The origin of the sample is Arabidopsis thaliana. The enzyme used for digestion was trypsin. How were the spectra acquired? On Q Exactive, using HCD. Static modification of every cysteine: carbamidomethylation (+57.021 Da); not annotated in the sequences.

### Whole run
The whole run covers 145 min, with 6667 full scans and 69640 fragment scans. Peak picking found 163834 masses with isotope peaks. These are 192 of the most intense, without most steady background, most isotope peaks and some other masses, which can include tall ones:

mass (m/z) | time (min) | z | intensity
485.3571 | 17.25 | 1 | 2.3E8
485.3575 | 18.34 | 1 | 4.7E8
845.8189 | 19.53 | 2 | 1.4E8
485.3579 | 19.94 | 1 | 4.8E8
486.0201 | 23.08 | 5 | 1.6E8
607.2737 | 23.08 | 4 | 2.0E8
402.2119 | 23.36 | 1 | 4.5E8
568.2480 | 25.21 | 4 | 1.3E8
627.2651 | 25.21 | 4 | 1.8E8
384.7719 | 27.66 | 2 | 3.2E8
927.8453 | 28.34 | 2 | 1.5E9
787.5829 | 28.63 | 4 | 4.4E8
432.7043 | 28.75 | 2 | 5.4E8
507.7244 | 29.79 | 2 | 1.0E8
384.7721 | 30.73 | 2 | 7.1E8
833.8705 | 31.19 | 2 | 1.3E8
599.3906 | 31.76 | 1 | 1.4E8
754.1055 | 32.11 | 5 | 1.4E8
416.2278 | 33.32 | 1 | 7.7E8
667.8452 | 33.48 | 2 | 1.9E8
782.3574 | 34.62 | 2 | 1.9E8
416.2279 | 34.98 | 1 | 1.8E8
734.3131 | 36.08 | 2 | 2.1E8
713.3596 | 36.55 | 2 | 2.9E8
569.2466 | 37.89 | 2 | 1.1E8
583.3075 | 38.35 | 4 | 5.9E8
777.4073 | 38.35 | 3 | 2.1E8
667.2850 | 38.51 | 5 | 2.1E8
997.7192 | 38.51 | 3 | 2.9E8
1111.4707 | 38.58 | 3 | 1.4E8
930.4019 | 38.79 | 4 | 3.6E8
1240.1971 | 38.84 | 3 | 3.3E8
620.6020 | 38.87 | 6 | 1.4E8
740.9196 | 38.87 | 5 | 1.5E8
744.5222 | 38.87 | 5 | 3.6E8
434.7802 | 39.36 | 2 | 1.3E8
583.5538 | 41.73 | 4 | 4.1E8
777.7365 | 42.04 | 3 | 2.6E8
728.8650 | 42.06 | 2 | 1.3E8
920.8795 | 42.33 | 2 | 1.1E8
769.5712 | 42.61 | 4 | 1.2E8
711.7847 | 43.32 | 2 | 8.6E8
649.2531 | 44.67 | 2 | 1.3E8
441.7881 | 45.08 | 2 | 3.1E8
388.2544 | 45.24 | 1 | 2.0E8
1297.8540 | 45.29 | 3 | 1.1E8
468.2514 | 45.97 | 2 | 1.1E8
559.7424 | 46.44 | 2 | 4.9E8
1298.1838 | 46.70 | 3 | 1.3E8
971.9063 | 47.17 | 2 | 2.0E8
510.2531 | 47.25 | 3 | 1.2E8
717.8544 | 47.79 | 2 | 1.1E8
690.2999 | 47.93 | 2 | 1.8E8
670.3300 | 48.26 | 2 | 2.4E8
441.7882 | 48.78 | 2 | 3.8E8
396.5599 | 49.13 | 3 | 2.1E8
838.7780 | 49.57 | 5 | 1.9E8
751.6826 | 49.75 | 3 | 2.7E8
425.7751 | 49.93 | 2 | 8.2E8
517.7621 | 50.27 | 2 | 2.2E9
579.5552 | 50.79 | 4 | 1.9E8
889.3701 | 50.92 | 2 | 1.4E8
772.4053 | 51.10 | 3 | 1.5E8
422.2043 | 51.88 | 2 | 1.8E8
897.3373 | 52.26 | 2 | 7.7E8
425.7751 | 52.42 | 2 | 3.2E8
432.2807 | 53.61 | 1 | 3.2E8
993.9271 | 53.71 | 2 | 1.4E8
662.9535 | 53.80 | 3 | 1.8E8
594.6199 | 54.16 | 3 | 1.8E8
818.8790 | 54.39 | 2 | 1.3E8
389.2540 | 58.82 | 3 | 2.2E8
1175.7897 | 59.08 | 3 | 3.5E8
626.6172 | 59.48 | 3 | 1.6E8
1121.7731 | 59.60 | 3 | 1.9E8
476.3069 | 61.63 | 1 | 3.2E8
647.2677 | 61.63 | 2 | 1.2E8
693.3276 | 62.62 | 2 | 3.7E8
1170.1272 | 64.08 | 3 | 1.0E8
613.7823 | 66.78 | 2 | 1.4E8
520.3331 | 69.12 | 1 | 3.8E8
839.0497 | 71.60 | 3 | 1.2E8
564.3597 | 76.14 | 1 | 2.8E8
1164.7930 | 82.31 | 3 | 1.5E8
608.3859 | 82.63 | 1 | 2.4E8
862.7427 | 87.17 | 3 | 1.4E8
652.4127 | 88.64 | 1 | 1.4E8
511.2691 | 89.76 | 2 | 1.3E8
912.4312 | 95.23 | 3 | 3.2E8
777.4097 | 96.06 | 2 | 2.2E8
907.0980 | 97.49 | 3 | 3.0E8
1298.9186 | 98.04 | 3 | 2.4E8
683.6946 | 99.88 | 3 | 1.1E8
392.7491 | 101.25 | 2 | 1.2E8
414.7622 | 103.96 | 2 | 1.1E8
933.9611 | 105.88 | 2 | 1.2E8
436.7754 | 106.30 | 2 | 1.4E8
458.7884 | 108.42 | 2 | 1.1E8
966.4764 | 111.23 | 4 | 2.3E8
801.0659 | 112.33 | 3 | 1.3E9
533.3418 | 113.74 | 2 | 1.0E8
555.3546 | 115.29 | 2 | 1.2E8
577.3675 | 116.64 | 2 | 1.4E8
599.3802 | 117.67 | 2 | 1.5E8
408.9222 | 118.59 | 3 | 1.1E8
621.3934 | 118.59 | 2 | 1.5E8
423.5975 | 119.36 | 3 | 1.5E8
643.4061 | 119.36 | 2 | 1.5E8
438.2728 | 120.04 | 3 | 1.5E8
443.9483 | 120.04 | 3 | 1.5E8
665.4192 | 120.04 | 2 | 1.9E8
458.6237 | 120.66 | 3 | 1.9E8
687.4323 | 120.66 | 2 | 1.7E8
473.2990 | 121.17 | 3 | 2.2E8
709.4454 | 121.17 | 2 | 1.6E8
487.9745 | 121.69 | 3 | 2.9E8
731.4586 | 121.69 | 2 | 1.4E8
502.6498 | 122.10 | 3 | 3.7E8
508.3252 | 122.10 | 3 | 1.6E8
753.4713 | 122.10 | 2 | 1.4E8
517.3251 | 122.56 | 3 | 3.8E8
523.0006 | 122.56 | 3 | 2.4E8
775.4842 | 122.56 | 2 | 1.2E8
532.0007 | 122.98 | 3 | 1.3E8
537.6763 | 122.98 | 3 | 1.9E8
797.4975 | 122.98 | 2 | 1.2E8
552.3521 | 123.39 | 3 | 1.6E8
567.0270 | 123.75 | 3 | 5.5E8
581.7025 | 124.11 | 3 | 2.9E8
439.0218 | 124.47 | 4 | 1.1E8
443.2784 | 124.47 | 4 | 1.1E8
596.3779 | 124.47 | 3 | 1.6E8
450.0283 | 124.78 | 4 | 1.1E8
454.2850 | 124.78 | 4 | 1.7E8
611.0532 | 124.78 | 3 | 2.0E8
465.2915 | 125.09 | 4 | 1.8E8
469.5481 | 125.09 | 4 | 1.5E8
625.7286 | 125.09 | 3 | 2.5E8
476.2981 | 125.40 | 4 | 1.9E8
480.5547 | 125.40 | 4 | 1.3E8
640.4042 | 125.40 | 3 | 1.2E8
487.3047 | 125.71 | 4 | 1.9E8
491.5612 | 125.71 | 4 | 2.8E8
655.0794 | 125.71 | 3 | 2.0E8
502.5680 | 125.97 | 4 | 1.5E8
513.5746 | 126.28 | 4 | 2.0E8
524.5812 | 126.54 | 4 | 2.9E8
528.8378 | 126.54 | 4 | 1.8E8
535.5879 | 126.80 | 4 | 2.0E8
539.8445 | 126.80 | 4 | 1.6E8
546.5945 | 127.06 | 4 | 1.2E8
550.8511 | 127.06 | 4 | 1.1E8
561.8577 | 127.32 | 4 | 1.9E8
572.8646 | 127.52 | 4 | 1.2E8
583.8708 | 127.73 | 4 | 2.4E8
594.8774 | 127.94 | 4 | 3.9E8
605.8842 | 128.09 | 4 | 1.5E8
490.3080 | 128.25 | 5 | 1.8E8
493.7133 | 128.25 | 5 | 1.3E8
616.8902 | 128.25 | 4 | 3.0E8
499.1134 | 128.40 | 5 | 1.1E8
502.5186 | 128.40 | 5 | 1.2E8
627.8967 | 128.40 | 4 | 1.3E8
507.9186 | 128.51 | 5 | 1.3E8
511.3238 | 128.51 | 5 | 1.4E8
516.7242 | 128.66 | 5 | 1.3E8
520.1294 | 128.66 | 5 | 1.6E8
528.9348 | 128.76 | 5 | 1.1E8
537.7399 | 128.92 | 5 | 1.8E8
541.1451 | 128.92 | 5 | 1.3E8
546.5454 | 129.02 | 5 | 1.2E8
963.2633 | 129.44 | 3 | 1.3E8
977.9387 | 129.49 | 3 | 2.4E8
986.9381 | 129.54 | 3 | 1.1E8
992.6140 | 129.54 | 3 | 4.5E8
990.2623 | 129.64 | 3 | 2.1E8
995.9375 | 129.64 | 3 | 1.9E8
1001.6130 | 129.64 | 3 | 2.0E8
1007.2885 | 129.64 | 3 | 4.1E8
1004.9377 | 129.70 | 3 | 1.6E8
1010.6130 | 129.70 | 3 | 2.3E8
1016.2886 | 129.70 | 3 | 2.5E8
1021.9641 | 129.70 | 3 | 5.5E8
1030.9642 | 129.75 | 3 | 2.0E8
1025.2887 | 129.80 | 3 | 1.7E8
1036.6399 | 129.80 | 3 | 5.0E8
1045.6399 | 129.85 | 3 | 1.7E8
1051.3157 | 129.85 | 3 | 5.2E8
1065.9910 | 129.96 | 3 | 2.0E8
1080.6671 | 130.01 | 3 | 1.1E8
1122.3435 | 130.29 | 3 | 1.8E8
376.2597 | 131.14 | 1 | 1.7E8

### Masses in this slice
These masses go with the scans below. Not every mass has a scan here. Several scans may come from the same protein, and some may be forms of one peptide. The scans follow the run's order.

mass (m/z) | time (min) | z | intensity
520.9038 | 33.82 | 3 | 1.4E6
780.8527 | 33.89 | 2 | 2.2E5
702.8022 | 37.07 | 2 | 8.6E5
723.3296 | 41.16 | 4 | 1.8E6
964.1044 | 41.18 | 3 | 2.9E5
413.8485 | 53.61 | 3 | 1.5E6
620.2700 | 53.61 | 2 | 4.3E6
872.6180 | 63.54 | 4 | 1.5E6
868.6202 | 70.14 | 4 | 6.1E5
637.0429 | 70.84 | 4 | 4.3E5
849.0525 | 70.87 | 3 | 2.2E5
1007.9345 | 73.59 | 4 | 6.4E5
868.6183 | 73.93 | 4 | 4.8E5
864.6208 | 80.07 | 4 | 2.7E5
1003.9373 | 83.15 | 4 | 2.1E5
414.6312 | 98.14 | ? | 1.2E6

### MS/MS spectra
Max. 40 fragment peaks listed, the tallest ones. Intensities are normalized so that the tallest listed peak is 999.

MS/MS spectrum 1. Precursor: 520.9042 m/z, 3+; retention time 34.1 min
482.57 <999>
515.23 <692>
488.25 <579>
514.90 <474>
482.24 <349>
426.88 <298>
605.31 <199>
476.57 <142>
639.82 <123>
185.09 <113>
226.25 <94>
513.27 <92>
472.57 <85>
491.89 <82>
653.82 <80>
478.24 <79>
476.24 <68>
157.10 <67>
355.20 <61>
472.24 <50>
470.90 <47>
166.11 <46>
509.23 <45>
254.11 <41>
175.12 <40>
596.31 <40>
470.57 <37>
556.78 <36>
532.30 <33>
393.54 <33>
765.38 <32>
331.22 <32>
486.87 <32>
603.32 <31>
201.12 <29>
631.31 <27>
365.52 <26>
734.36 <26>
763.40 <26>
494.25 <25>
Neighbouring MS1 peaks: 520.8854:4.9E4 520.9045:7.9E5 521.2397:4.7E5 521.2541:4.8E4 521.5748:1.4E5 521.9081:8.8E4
Fragment assignments: 175.12 = y1 +R | 331.22 = y2 +R | 166.11 = y2²⁺ | 513.27 = y8²⁺ | 556.78 = y9²⁺ +S | 605.31 = y10²⁺ +P | 491.89 = y12³⁺ +PS[Phospho] | 185.09 = b2 +SP | 763.40 = y6-H2O | 596.31 = y10-H2O²⁺ | 639.82 = y11-H3PO4²⁺ | 254.11 = b3-H3PO4 | 157.10 = a2 | 488.25 = precursor-H3PO4³⁺ | 514.90 = precursor-H2O³⁺ | 515.23 = precursor-H2O³⁺ iso1
Proposed peptide: SPS[Phospho]PSPFHTPDRR
Confidence: 0.99

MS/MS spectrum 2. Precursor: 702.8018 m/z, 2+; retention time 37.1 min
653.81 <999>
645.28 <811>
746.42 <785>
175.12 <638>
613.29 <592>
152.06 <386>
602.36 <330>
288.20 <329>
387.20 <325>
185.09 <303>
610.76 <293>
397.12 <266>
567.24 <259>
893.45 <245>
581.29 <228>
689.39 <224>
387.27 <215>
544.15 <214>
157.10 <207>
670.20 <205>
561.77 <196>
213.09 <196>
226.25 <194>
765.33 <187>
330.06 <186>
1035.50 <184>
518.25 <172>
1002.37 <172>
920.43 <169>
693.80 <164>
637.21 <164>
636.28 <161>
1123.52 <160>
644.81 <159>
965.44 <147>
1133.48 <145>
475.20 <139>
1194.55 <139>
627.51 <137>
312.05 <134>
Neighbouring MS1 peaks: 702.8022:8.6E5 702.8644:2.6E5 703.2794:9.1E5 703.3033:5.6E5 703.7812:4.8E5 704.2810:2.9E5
Fragment assignments: 175.12 = y1 +R | 387.20 = y3 +PD | 475.20 = y7²⁺ | 1133.48 = y9 +PS | 567.24 = y9²⁺ | 610.76 = y10²⁺ +S | 185.09 = b2 +SP | 1035.50 = y9-H3PO4 | 518.25 = y9-H3PO4²⁺ | 561.77 = y10-H3PO4²⁺ | 920.43 = b9-H3PO4 | 157.10 = a2 | 653.81 = precursor-H3PO4²⁺ | 693.80 = precursor-H2O²⁺
Proposed peptide: SPSPSPFHT[Phospho]PDR
Confidence: 0.80
Also possible: SPSPS[Phospho]PFHTPDR - 0.10
The fragments leave the site open.

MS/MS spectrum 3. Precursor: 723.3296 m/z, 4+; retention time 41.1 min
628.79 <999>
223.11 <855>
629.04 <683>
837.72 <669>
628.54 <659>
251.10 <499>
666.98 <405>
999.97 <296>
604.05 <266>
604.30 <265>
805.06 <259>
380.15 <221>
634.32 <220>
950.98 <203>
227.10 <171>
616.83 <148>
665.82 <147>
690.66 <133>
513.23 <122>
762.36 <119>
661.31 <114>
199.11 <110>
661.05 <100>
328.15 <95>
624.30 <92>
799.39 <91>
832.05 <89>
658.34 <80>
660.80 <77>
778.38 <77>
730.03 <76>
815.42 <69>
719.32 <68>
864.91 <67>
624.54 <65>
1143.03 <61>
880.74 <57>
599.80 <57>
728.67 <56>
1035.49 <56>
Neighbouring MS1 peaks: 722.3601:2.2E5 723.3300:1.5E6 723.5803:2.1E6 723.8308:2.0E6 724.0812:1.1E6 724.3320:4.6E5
Fragment assignments: 665.82 = y11²⁺ | 999.97 = y17²⁺ | 666.98 = y17³⁺ | 1035.49 = y18²⁺ +A | 690.66 = y18³⁺ | 728.67 = y19³⁺ +N | 1143.03 = y20²⁺ +T | 762.36 = y20³⁺ | 837.72 = y22³⁺ +PE | 628.54 = y22⁴⁺ | 880.74 = y23³⁺ +E | 660.80 = y23⁴⁺ | 251.10 = b2 +SY | 380.15 = b3 +E | 616.83 = y11-H3PO4²⁺ | 815.42 = y14-H3PO4²⁺ | 950.98 = y17-H3PO4²⁺ | 223.11 = a2 | 199.11 = int EP-CO | 227.10 = int EP | 328.15 = int PET | 513.23 = int PETNA | 628.79 = y22⁴⁺ iso1 | 629.04 = y22⁴⁺ iso2 | 661.05 = y23⁴⁺ iso1 | 661.31 = y23⁴⁺ iso2
Proposed peptide: SYEPETNAPSSPYHPAGNRT[Phospho]PERPR
Confidence: 0.90

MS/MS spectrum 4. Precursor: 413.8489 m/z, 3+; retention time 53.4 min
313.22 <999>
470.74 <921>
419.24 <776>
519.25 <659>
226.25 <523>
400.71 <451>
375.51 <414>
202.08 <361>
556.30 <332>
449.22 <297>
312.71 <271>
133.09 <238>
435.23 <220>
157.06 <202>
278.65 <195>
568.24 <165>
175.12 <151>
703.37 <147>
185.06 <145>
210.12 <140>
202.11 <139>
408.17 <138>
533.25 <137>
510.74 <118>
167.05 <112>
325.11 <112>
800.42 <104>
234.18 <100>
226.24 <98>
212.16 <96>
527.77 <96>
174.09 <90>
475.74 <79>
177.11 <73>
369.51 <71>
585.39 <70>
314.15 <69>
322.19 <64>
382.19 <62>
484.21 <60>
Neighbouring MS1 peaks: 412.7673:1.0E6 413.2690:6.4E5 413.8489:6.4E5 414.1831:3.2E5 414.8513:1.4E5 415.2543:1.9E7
Fragment assignments: 175.12 = y1 +R | 322.19 = y2 +F | 419.24 = y3 +P | 210.12 = y3²⁺ | 556.30 = y4 +H | 278.65 = y4²⁺ | 703.37 = y5 +F | 800.42 = y6 +P | 400.71 = y6²⁺ | 484.21 = y7²⁺ +S[Phospho] | 202.08 = b2 +SN | 435.23 = y7-H3PO4²⁺ | 470.74 = y8-H3PO4²⁺ | 527.77 = y9-H3PO4²⁺ | 568.24 = y9-NH3²⁺ | 185.06 = b2-NH3 | 174.09 = a2 | 408.17 = precursor-NH3³⁺ | 382.19 = int PFH
Proposed peptide: SNAS[Phospho]PFHPFR
Confidence: 0.99

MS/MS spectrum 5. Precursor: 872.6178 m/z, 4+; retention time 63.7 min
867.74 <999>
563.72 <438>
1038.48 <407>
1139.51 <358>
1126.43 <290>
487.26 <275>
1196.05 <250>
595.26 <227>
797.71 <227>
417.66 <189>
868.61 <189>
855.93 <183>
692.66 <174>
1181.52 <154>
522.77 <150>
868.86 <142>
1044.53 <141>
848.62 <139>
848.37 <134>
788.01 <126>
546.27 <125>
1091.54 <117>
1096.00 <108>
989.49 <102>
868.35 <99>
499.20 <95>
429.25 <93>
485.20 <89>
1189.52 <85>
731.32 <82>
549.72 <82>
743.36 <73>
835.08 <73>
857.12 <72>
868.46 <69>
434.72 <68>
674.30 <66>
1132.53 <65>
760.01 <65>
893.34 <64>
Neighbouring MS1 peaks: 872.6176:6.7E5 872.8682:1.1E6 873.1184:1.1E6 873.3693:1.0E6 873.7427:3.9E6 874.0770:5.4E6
Fragment assignments: 487.26 = y5 | 434.72 = y8²⁺ +PFH | 1189.52 = y11 +PGS[Phospho] | 595.26 = y11²⁺ | 674.30 = y13²⁺ +SA | 731.32 = y14²⁺ +N | 1181.52 = y22²⁺ | 788.01 = y22³⁺ | 417.66 = b6²⁺ | 499.20 = b7²⁺ +Y | 1126.43 = b8 +E | 563.72 = b8²⁺ | 893.34 = b14²⁺ | 1091.54 = y11-H3PO4 | 546.27 = y11-H3PO4²⁺ | 1132.53 = y22-H3PO4²⁺
Proposed peptide: RDHYDM[Oxidation]YEPEANTM[Oxidation]LQNSAPGS[Phospho]PFHPAGSR
Confidence: 0.90

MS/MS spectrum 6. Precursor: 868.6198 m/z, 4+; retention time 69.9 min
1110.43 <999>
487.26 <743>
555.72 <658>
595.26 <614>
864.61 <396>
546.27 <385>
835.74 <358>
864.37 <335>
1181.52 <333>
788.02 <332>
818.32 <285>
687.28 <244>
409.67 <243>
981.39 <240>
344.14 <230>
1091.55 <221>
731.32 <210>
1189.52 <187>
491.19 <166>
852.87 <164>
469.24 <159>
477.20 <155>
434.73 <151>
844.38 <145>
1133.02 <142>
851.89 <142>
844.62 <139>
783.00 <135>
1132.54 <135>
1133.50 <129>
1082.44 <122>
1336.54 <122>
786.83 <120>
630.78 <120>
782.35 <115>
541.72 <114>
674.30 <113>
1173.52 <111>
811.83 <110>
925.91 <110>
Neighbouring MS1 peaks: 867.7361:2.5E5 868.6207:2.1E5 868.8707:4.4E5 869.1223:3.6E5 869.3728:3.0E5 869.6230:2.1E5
Against scan 5, this peptide measures about 15.99 Da lighter. Shared peaks include that scan's y5, y8²⁺, y11, y11²⁺, y13²⁺, y14²⁺, y22²⁺ and y22³⁺. Moved by the same mass, divided by the ion's charge: that scan's b6²⁺ to 409.67, b7²⁺ to 491.19, b8 to 1110.43, b8²⁺ to 555.72.
Fragment assignments: 487.26 = y5 | 434.73 = y8²⁺ +PFH | 1189.52 = y11 +PGS[Phospho] | 595.26 = y11²⁺ | 630.78 = y12²⁺ +A | 674.30 = y13²⁺ +S | 731.32 = y14²⁺ +N | 851.89 = y16²⁺ +LQ | 1181.52 = y22²⁺ | 788.02 = y22³⁺ | 687.28 = b5 | 344.14 = b5²⁺ | 818.32 = b6 +M | 409.67 = b6²⁺ | 981.39 = b7 +Y | 491.19 = b7²⁺ | 1110.43 = b8 +E | 555.72 = b8²⁺ | 1336.54 = b10 +PE | 811.83 = b13²⁺ +ANT | 469.24 = y9-H3PO4²⁺ | 1091.55 = y11-H3PO4 | 546.27 = y11-H3PO4²⁺ | 786.83 = y15-NH3²⁺ | 1132.54 = y22-H3PO4²⁺ | 1082.44 = a8 | 864.37 = precursor-NH3⁴⁺ | 864.61 = precursor-NH3⁴⁺ iso1
Proposed peptide: RDHYDMYEPEANTM[Oxidation]LQNSAPGS[Phospho]PFHPAGSR
Confidence: 0.90

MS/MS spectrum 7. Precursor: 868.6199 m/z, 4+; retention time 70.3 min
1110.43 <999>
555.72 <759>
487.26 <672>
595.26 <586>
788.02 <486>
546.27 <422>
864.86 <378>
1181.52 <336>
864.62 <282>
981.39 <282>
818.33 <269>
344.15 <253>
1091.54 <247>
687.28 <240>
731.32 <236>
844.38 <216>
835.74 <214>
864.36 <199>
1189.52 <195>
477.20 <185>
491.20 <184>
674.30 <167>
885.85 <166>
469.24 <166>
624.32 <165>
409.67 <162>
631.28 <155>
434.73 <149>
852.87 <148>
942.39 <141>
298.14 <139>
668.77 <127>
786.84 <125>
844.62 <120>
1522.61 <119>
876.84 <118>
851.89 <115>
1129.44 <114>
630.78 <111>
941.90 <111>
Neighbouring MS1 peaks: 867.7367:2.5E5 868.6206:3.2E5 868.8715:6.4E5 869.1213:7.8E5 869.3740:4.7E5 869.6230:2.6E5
The same precursor as scan 6 and at about the same time. Shared peaks include scan 6's y11, y11²⁺, y12²⁺, y13²⁺, y14²⁺, y16²⁺, y22²⁺ and y22³⁺.
Fragment assignments: 487.26 = y5 | 624.32 = y6 +H | 434.73 = y8²⁺ +PF | 1189.52 = y11 +PGS[Phospho] | 595.26 = y11²⁺ | 630.78 = y12²⁺ +A | 674.30 = y13²⁺ +S | 731.32 = y14²⁺ +N | 851.89 = y16²⁺ +LQ | 1181.52 = y22²⁺ | 788.02 = y22³⁺ | 687.28 = b5 | 344.15 = b5²⁺ | 818.33 = b6 +M | 409.67 = b6²⁺ | 981.39 = b7 +Y | 491.20 = b7²⁺ | 1110.43 = b8 +E | 555.72 = b8²⁺ | 668.77 = b10²⁺ +PE | 941.90 = b15²⁺ | 469.24 = y9-H3PO4²⁺ | 1091.54 = y11-H3PO4 | 546.27 = y11-H3PO4²⁺ | 786.84 = y15-NH3²⁺ | 876.84 = b14-NH3²⁺ | 864.36 = precursor-NH3⁴⁺ | 298.14 = int PEA | 631.28 = y12²⁺ iso1 | 864.62 = precursor-NH3⁴⁺ iso1 | 864.86 = precursor-NH3⁴⁺ iso2 | 942.39 = b15²⁺ iso1
Proposed peptide: RDHYDMYEPEANTM[Oxidation]LQNSAPGS[Phospho]PFHPAGSR
Confidence: 0.99

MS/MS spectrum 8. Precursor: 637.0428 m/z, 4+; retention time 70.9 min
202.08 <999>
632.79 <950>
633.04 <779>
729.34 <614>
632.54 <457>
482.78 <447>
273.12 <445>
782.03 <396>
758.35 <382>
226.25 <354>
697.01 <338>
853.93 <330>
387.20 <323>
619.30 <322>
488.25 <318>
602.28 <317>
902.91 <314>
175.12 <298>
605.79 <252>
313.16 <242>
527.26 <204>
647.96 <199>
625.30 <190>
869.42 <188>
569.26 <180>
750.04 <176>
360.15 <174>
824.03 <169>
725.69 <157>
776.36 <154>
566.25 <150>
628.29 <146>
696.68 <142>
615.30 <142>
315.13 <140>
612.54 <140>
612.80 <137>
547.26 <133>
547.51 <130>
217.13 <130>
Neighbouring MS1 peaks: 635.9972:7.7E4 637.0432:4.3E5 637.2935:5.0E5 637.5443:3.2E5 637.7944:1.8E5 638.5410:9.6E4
Fragment assignments: 175.12 = y1 +R | 387.20 = y3 +PD | 488.25 = y4 +T | 625.30 = y5 +H | 313.16 = y5²⁺ | 869.42 = y7 +PF | 527.26 = y9²⁺ +PS | 619.30 = y11²⁺ +PS | 902.91 = y15²⁺ | 602.28 = y15³⁺ | 647.96 = y16³⁺ +H | 729.34 = y18³⁺ +PF | 758.35 = y19³⁺ +S | 782.03 = y20³⁺ +A | 202.08 = b2 +SN | 273.12 = b3 +A | 360.15 = b4 +S | 853.93 = y15-H3PO4²⁺ | 605.79 = b11-H3PO4²⁺ | 612.54 = precursor-H3PO4⁴⁺ | 632.54 = precursor-H2O⁴⁺ | 632.79 = precursor-NH3⁴⁺ | 612.80 = precursor-H3PO4⁴⁺ iso1 | 633.04 = precursor-NH3⁴⁺ iso1
Proposed peptide: SNASPFHPFRS[Phospho]PSPSPFHTPDR
Confidence: 0.95

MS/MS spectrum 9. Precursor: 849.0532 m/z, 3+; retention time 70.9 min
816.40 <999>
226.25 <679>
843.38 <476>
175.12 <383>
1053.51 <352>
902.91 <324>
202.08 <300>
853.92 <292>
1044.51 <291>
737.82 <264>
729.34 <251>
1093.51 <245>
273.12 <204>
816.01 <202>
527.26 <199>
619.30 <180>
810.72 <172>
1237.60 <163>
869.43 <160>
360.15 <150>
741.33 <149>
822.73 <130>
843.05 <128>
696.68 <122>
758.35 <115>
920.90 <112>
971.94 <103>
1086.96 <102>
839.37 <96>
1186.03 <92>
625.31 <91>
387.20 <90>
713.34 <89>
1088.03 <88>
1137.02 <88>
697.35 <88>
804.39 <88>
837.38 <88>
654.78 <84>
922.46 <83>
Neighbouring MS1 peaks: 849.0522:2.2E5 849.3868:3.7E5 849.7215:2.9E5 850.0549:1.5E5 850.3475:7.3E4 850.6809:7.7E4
The same neutral mass as scan 8, at another charge and at about the same time. Shared peaks include that scan's y1, y3, y5, y7, y9²⁺, y11²⁺, y15²⁺ and y19³⁺.
Fragment assignments: 175.12 = y1 +R | 387.20 = y3 +PD | 625.31 = y5 +HT | 869.43 = y7 +PF | 1053.51 = y9 +PS | 527.26 = y9²⁺ | 1237.60 = y11 +PS | 619.30 = y11²⁺ | 902.91 = y15²⁺ | 1093.51 = y18²⁺ +PFH | 1137.02 = y19²⁺ +S | 758.35 = y19³⁺ | 202.08 = b2 +SN | 273.12 = b3 +A | 360.15 = b4 +S | 741.33 = b7 +PFH | 654.78 = b11²⁺ | 1186.03 = b21²⁺ | 853.92 = y15-H3PO4²⁺ | 922.46 = y16-H3PO4²⁺ | 1044.51 = y18-H3PO4²⁺ | 1088.03 = y19-H3PO4²⁺ | 737.82 = b13-H2O²⁺ | 713.34 = a7 | 816.40 = precursor-H3PO4³⁺ | 843.05 = precursor-H2O³⁺ | 843.38 = precursor-NH3³⁺
Proposed peptide: SNASPFHPFRS[Phospho]PSPSPFHTPDR
Confidence: 0.98

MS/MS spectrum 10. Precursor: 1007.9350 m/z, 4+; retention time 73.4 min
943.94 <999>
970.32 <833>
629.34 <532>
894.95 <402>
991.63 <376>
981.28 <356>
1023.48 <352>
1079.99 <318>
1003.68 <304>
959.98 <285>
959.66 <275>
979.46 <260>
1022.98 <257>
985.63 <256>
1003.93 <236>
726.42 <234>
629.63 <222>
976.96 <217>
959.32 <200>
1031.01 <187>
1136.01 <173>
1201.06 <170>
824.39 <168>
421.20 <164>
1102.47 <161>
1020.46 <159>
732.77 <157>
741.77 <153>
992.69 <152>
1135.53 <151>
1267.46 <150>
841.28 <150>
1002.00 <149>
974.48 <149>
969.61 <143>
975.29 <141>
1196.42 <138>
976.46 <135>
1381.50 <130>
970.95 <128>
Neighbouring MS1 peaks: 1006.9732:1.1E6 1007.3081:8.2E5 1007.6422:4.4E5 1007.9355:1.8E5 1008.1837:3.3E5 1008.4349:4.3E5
Fragment assignments: 629.34 = y5 | 943.94 = y17²⁺ | 629.63 = y17³⁺ | 979.46 = y18²⁺ +A | 1022.98 = y19²⁺ +S | 1079.99 = y20²⁺ +N | 1020.46 = y28³⁺ | 841.28 = b6 | 970.32 = b7 +E | 1196.42 = b9 +PE | 1267.46 = b10 +A | 1381.50 = b11 +N | 741.77 = b12²⁺ +T | 894.95 = y17-H3PO4²⁺ | 970.95 = y18-NH3²⁺ | 1031.01 = y20-H3PO4²⁺ | 732.77 = b12-H2O²⁺ | 1003.68 = precursor-NH3⁴⁺ | 1003.93 = precursor-NH3⁴⁺ iso1 | 1023.48 = y19²⁺ iso1
Proposed peptide: DHYDM[Oxidation]YEPEANTM[Oxidation]LQNSAPGS[Phospho]PFHPAGSRSPPPYR
Confidence: 0.55
Also possible: DHYDM[Oxidation]YEPEANTM[Oxidation]LQNSAPGSPFHPAGSRS[Phospho]PPPYR - 0.30; DHYDM[Oxidation]YEPEANTM[Oxidation]LQNSAPGSPFHPAGS[Phospho]RSPPPYR - 0.05
The fragments leave the site open.

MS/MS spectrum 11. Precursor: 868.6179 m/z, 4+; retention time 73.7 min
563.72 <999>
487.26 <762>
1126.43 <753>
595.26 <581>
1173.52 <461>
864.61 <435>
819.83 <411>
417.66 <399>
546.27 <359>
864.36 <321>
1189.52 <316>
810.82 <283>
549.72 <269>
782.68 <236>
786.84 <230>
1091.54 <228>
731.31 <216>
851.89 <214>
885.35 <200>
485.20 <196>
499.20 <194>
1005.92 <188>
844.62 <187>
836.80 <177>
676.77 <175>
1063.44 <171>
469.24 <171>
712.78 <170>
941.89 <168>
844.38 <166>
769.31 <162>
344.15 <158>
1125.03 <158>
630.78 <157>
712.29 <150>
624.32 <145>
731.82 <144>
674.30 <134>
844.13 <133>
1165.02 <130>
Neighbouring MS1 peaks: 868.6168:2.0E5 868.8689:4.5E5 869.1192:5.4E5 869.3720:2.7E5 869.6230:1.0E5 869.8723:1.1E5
Same precursor as scan 6, but 4 min later. A modification may sit on another residue here, which would move the fragments between the two sites. Recurring here: scan 6's b5²⁺, y5, y11, y11²⁺, y12²⁺, y13²⁺, y14²⁺ and y16²⁺.
Fragment assignments: 487.26 = y5 | 624.32 = y6 +H | 1189.52 = y11 | 595.26 = y11²⁺ | 630.78 = y12²⁺ +A | 674.30 = y13²⁺ +S | 731.31 = y14²⁺ +N | 851.89 = y16²⁺ +LQ | 1173.52 = y22²⁺ | 782.68 = y22³⁺ | 344.15 = b5²⁺ | 417.66 = b6²⁺ +M[Oxidation] | 499.20 = b7²⁺ +Y | 1126.43 = b8 +E | 563.72 = b8²⁺ | 676.77 = b10²⁺ +PE | 712.29 = b11²⁺ +A | 769.31 = b12²⁺ +N | 819.83 = b13²⁺ +T | 885.35 = b14²⁺ +M | 941.89 = b15²⁺ +L | 1005.92 = b16²⁺ +Q | 469.24 = y9-H3PO4²⁺ | 1091.54 = y11-H3PO4 | 546.27 = y11-H3PO4²⁺ | 786.84 = y15-NH3²⁺ | 810.82 = b13-H2O²⁺ | 844.13 = precursor-H3PO4⁴⁺ | 864.36 = precursor-NH3⁴⁺ | 712.78 = b11²⁺ iso1 | 844.38 = precursor-H3PO4⁴⁺ iso1 | 864.61 = precursor-NH3⁴⁺ iso1
Proposed peptide: RDHYDM[Oxidation]YEPEANTMLQNSAPGS[Phospho]PFHPAGSR
Confidence: 0.99

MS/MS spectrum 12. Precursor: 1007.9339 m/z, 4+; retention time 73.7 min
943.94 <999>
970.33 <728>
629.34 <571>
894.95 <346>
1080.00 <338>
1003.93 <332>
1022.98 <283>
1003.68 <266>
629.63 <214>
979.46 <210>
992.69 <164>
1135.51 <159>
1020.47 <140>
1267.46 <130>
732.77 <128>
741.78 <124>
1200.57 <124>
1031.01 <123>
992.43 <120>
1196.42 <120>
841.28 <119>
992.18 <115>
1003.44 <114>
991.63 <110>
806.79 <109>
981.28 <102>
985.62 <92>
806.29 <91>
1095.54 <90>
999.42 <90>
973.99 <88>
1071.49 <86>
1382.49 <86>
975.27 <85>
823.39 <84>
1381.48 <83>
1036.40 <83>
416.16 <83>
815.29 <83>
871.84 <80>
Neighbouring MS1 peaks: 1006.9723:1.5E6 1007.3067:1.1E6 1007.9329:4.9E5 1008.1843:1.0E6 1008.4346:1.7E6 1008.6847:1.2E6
Fragment assignments: 629.34 = y5 | 823.39 = y14²⁺ | 943.94 = y17²⁺ +PGS | 629.63 = y17³⁺ | 979.46 = y18²⁺ +A | 1022.98 = y19²⁺ +S | 1080.00 = y20²⁺ +N | 1200.57 = y22²⁺ +LQ | 1020.47 = y28³⁺ | 416.16 = b3 +DHY | 841.28 = b6 +DM[Oxidation]Y | 970.33 = b7 +E | 1196.42 = b9 +PE | 1267.46 = b10 +A | 741.78 = b12²⁺ +NT | 815.29 = b13²⁺ +M[Oxidation] | 871.84 = b14²⁺ +L | 1036.40 = b17²⁺ +QNS | 894.95 = y17-H3PO4²⁺ | 973.99 = y19-H3PO4²⁺ | 1031.01 = y20-H3PO4²⁺ | 1071.49 = y20-NH3²⁺ | 1135.51 = y21-NH3²⁺ | 732.77 = b12-H2O²⁺ | 806.29 = b13-H2O²⁺ | 1003.68 = precursor-NH3⁴⁺ | 806.79 = b13-H2O²⁺ iso1 | 1003.93 = precursor-NH3⁴⁺ iso1
Proposed peptide: DHYDM[Oxidation]YEPEANTM[Oxidation]LQNSAPGSPFHPAGSRS[Phospho]PPPYR
Confidence: 0.65
Also possible: DHYDM[Oxidation]YEPEANTM[Oxidation]LQNSAPGSPFHPAGS[Phospho]RSPPPYR - 0.15; DHYDM[Oxidation]YEPEANTM[Oxidation]LQNSAPGS[Phospho]PFHPAGSRSPPPYR - 0.10
The fragments leave the site open.

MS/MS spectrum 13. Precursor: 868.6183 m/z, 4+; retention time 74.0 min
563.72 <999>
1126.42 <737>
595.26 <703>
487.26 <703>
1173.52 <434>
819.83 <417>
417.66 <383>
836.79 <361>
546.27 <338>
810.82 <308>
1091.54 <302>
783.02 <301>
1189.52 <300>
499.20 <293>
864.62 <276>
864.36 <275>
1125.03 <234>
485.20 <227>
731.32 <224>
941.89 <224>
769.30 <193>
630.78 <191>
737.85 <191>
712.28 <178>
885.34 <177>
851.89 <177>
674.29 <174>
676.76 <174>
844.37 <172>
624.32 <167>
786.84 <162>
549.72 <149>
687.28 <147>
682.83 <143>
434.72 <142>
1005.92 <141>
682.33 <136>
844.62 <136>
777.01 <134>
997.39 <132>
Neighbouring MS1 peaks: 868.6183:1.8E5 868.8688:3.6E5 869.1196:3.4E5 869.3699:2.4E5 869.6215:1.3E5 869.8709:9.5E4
Same precursor as scan 11 and at about the same time. The peaks in common include scan 11's y6, y11, y11²⁺, y12²⁺, y13²⁺, y14²⁺, y16²⁺ and y22²⁺.
Fragment assignments: 487.26 = y5 | 624.32 = y6 +H | 434.72 = y8²⁺ +PF | 1189.52 = y11 +PGS[Phospho] | 595.26 = y11²⁺ | 630.78 = y12²⁺ +A | 674.29 = y13²⁺ +S | 731.32 = y14²⁺ +N | 851.89 = y16²⁺ +LQ | 1173.52 = y22²⁺ | 687.28 = b5 | 417.66 = b6²⁺ +M[Oxidation] | 997.39 = b7 +Y | 499.20 = b7²⁺ | 1126.42 = b8 +E | 563.72 = b8²⁺ | 676.76 = b10²⁺ +PE | 712.28 = b11²⁺ +A | 769.30 = b12²⁺ +N | 819.83 = b13²⁺ +T | 885.34 = b14²⁺ +M | 941.89 = b15²⁺ +L | 1005.92 = b16²⁺ +Q | 1091.54 = y11-H3PO4 | 546.27 = y11-H3PO4²⁺ | 682.33 = y14-H3PO4²⁺ | 786.84 = y15-NH3²⁺ | 810.82 = b13-H2O²⁺ | 864.36 = precursor-NH3⁴⁺ | 682.83 = y14-H3PO4²⁺ iso1 | 864.62 = precursor-NH3⁴⁺ iso1
Proposed peptide: RDHYDM[Oxidation]YEPEANTMLQNSAPGS[Phospho]PFHPAGSR
Confidence: 0.99

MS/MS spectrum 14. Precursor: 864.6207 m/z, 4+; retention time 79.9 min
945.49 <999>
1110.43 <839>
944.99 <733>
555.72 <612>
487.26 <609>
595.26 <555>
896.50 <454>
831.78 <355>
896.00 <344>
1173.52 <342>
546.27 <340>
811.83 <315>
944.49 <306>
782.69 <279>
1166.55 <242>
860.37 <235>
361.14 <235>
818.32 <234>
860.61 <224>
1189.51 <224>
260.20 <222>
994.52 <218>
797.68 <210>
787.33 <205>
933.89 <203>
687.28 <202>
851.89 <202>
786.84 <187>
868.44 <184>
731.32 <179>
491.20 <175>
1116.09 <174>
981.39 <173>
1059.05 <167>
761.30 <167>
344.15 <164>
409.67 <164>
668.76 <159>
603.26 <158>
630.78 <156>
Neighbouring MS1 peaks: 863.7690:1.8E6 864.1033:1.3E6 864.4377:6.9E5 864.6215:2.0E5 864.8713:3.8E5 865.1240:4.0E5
Compared with scan 11, the neutral mass is about 15.99 Da lighter. Shared peaks include scan 11's y5, y11, y11²⁺, y12²⁺, y14²⁺, y16²⁺, y22²⁺ and y22³⁺. Moved by the same mass, divided by the ion's charge: scan 11's b6²⁺ to 409.67, b7²⁺ to 491.20, b8 to 1110.43, b8²⁺ to 555.72, b10²⁺ to 668.76.
Fragment assignments: 487.26 = y5 | 868.44 = y8 +PFH | 1189.51 = y11 +PGS[Phospho] | 595.26 = y11²⁺ | 630.78 = y12²⁺ +A | 731.32 = y14²⁺ +NS | 851.89 = y16²⁺ +LQ | 1173.52 = y22²⁺ | 782.69 = y22³⁺ | 687.28 = b5 | 344.15 = b5²⁺ | 818.32 = b6 +M | 409.67 = b6²⁺ | 981.39 = b7 +Y | 491.20 = b7²⁺ | 1110.43 = b8 +E | 555.72 = b8²⁺ | 668.76 = b10²⁺ +PE | 761.30 = b12²⁺ +AN | 811.83 = b13²⁺ +T | 933.89 = b15²⁺ +ML | 546.27 = y11-H3PO4²⁺ | 786.84 = y15-NH3²⁺ | 860.37 = precursor-NH3⁴⁺ | 787.33 = y15-NH3²⁺ iso1 | 860.61 = precursor-NH3⁴⁺ iso1
Proposed peptide: RDHYDMYEPEANTMLQNSAPGS[Phospho]PFHPAGSR
Confidence: 0.90

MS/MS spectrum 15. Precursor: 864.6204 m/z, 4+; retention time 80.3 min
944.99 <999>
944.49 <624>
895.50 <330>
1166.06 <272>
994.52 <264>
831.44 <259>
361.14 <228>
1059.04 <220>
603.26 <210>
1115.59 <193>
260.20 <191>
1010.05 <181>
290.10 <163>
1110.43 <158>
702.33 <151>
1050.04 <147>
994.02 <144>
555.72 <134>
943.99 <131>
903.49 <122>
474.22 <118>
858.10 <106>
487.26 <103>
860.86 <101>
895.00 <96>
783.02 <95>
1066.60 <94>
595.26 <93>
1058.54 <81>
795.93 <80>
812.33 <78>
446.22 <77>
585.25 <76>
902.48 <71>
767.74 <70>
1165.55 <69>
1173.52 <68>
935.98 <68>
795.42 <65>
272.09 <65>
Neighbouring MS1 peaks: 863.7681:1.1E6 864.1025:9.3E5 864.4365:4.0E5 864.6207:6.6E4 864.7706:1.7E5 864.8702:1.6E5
Same precursor as scan 14 and at about the same time. Shared peaks include scan 14's b8, b8²⁺, y5, y11²⁺ and y22²⁺.
Fragment assignments: 487.26 = y5 | 595.26 = y11²⁺ | 1173.52 = y22²⁺ | 1110.43 = b8 | 555.72 = b8²⁺
Proposed peptide: RDHYDMYEPEANTMLQNSAPGS[Phospho]PFHPAGSR
Confidence: 0.55
Also possible: something unlisted - 0.45

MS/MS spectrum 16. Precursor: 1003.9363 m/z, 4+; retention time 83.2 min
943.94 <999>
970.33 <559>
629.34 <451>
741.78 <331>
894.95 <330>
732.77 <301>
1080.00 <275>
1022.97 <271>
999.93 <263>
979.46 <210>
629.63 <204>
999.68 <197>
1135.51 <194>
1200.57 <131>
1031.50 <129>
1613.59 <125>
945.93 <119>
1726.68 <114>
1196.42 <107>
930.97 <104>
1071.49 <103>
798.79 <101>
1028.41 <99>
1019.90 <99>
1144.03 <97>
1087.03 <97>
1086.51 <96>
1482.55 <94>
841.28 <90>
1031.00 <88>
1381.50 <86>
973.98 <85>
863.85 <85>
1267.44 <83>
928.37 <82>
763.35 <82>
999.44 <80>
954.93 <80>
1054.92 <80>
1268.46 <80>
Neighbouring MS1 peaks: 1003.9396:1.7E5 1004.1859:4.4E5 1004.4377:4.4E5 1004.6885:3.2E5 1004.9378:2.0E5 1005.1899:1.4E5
Fragment assignments: 629.34 = y5 | 943.94 = y17²⁺ | 629.63 = y17³⁺ | 979.46 = y18²⁺ +A | 1022.97 = y19²⁺ +S | 1080.00 = y20²⁺ +N | 1144.03 = y21²⁺ +Q | 1200.57 = y22²⁺ +L | 841.28 = b6 | 970.33 = b7 +E | 1196.42 = b9 +PE | 1381.50 = b11 +AN | 1482.55 = b12 +T | 741.78 = b12²⁺ | 1613.59 = b13 +M | 1726.68 = b14 +L | 863.85 = b14²⁺ | 1028.41 = b17²⁺ +QNS | 894.95 = y17-H3PO4²⁺ | 973.98 = y19-H3PO4²⁺ | 1031.00 = y20-H3PO4²⁺ | 1071.49 = y20-NH3²⁺ | 1135.51 = y21-NH3²⁺ | 732.77 = b12-H2O²⁺ | 1019.90 = b17-NH3²⁺ | 1054.92 = b18-H2O²⁺ | 999.68 = precursor-NH3⁴⁺ | 999.93 = precursor-NH3⁴⁺ iso1 | 1031.50 = y20-H3PO4²⁺ iso1
Proposed peptide: DHYDM[Oxidation]YEPEANTMLQNSAPGS[Phospho]PFHPAGSRSPPPYR
Confidence: 0.50
Also possible: DHYDM[Oxidation]YEPEANTMLQNSAPGSPFHPAGSRS[Phospho]PPPYR - 0.35; DHYDM[Oxidation]YEPEANTMLQNSAPGSPFHPAGS[Phospho]RSPPPYR - 0.05
The fragments leave the site open.

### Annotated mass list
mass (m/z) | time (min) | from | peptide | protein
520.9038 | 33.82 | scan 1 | SPS[Phospho]PSPFHTPDRR | Phospholipase-like protein (PEARLI 4) family protein (A0A1P8B5D8)
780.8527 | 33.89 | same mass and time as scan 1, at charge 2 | SPS[Phospho]PSPFHTPDRR | Phospholipase-like protein (PEARLI 4) family protein (A0A1P8B5D8)
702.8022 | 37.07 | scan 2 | SPSPSPFHT[Phospho]PDR (site uncertain) | Phospholipase-like protein (PEARLI 4) family protein (A0A1P8B5D8)
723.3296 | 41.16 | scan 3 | SYEPETNAPSSPYHPAGNRT[Phospho]PERPR | Phospholipase-like protein (PEARLI 4) family protein (A0A1P8B5D8)
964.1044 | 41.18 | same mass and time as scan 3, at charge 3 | SYEPETNAPSSPYHPAGNRT[Phospho]PERPR | Phospholipase-like protein (PEARLI 4) family protein (A0A1P8B5D8)
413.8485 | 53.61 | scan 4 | SNAS[Phospho]PFHPFR | Phospholipase-like protein (PEARLI 4) family protein (A0A1P8B5D8)
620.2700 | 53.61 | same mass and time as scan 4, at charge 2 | SNAS[Phospho]PFHPFR | Phospholipase-like protein (PEARLI 4) family protein (A0A1P8B5D8)
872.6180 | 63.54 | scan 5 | RDHYDM[Oxidation]YEPEANTM[Oxidation]LQNSAPGS[Phospho]PFHPAGSR | Phospholipase-like protein (PEARLI 4) family protein (A0A1P8B5D8)
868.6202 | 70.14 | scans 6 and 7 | RDHYDMYEPEANTM[Oxidation]LQNSAPGS[Phospho]PFHPAGSR | Phospholipase-like protein (PEARLI 4) family protein (A0A1P8B5D8)
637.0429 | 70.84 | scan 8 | SNASPFHPFRS[Phospho]PSPSPFHTPDR | Phospholipase-like protein (PEARLI 4) family protein (A0A1P8B5D8)
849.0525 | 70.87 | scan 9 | SNASPFHPFRS[Phospho]PSPSPFHTPDR | Phospholipase-like protein (PEARLI 4) family protein (A0A1P8B5D8)
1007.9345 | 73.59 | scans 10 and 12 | DHYDM[Oxidation]YEPEANTM[Oxidation]LQNSAPGSPFHPAGSRS[Phospho]PPPYR (site uncertain) | Phospholipase-like protein (PEARLI 4) family protein (A0A1P8B5D8)
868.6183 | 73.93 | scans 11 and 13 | RDHYDM[Oxidation]YEPEANTMLQNSAPGS[Phospho]PFHPAGSR | Phospholipase-like protein (PEARLI 4) family protein (A0A1P8B5D8)
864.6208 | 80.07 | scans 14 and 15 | RDHYDMYEPEANTMLQNSAPGS[Phospho]PFHPAGSR | Phospholipase-like protein (PEARLI 4) family protein (A0A1P8B5D8)
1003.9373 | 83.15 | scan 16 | DHYDM[Oxidation]YEPEANTMLQNSAPGS[Phospho]PFHPAGSRSPPPYR (site uncertain) | Phospholipase-like protein (PEARLI 4) family protein (A0A1P8B5D8)
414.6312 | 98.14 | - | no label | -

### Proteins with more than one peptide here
- Scans 1, 2, 3, 4, 5, 6, 7, 8, 9, 10, 11, 12, 13, 14 and 16: 7 peptides of Phospholipase-like protein (PEARLI 4) family protein (At4g38550, A0A1P8B5D8). These scans cover residues 106-130 and 150-208 of its 649 residues. Scan 15 may belong here too.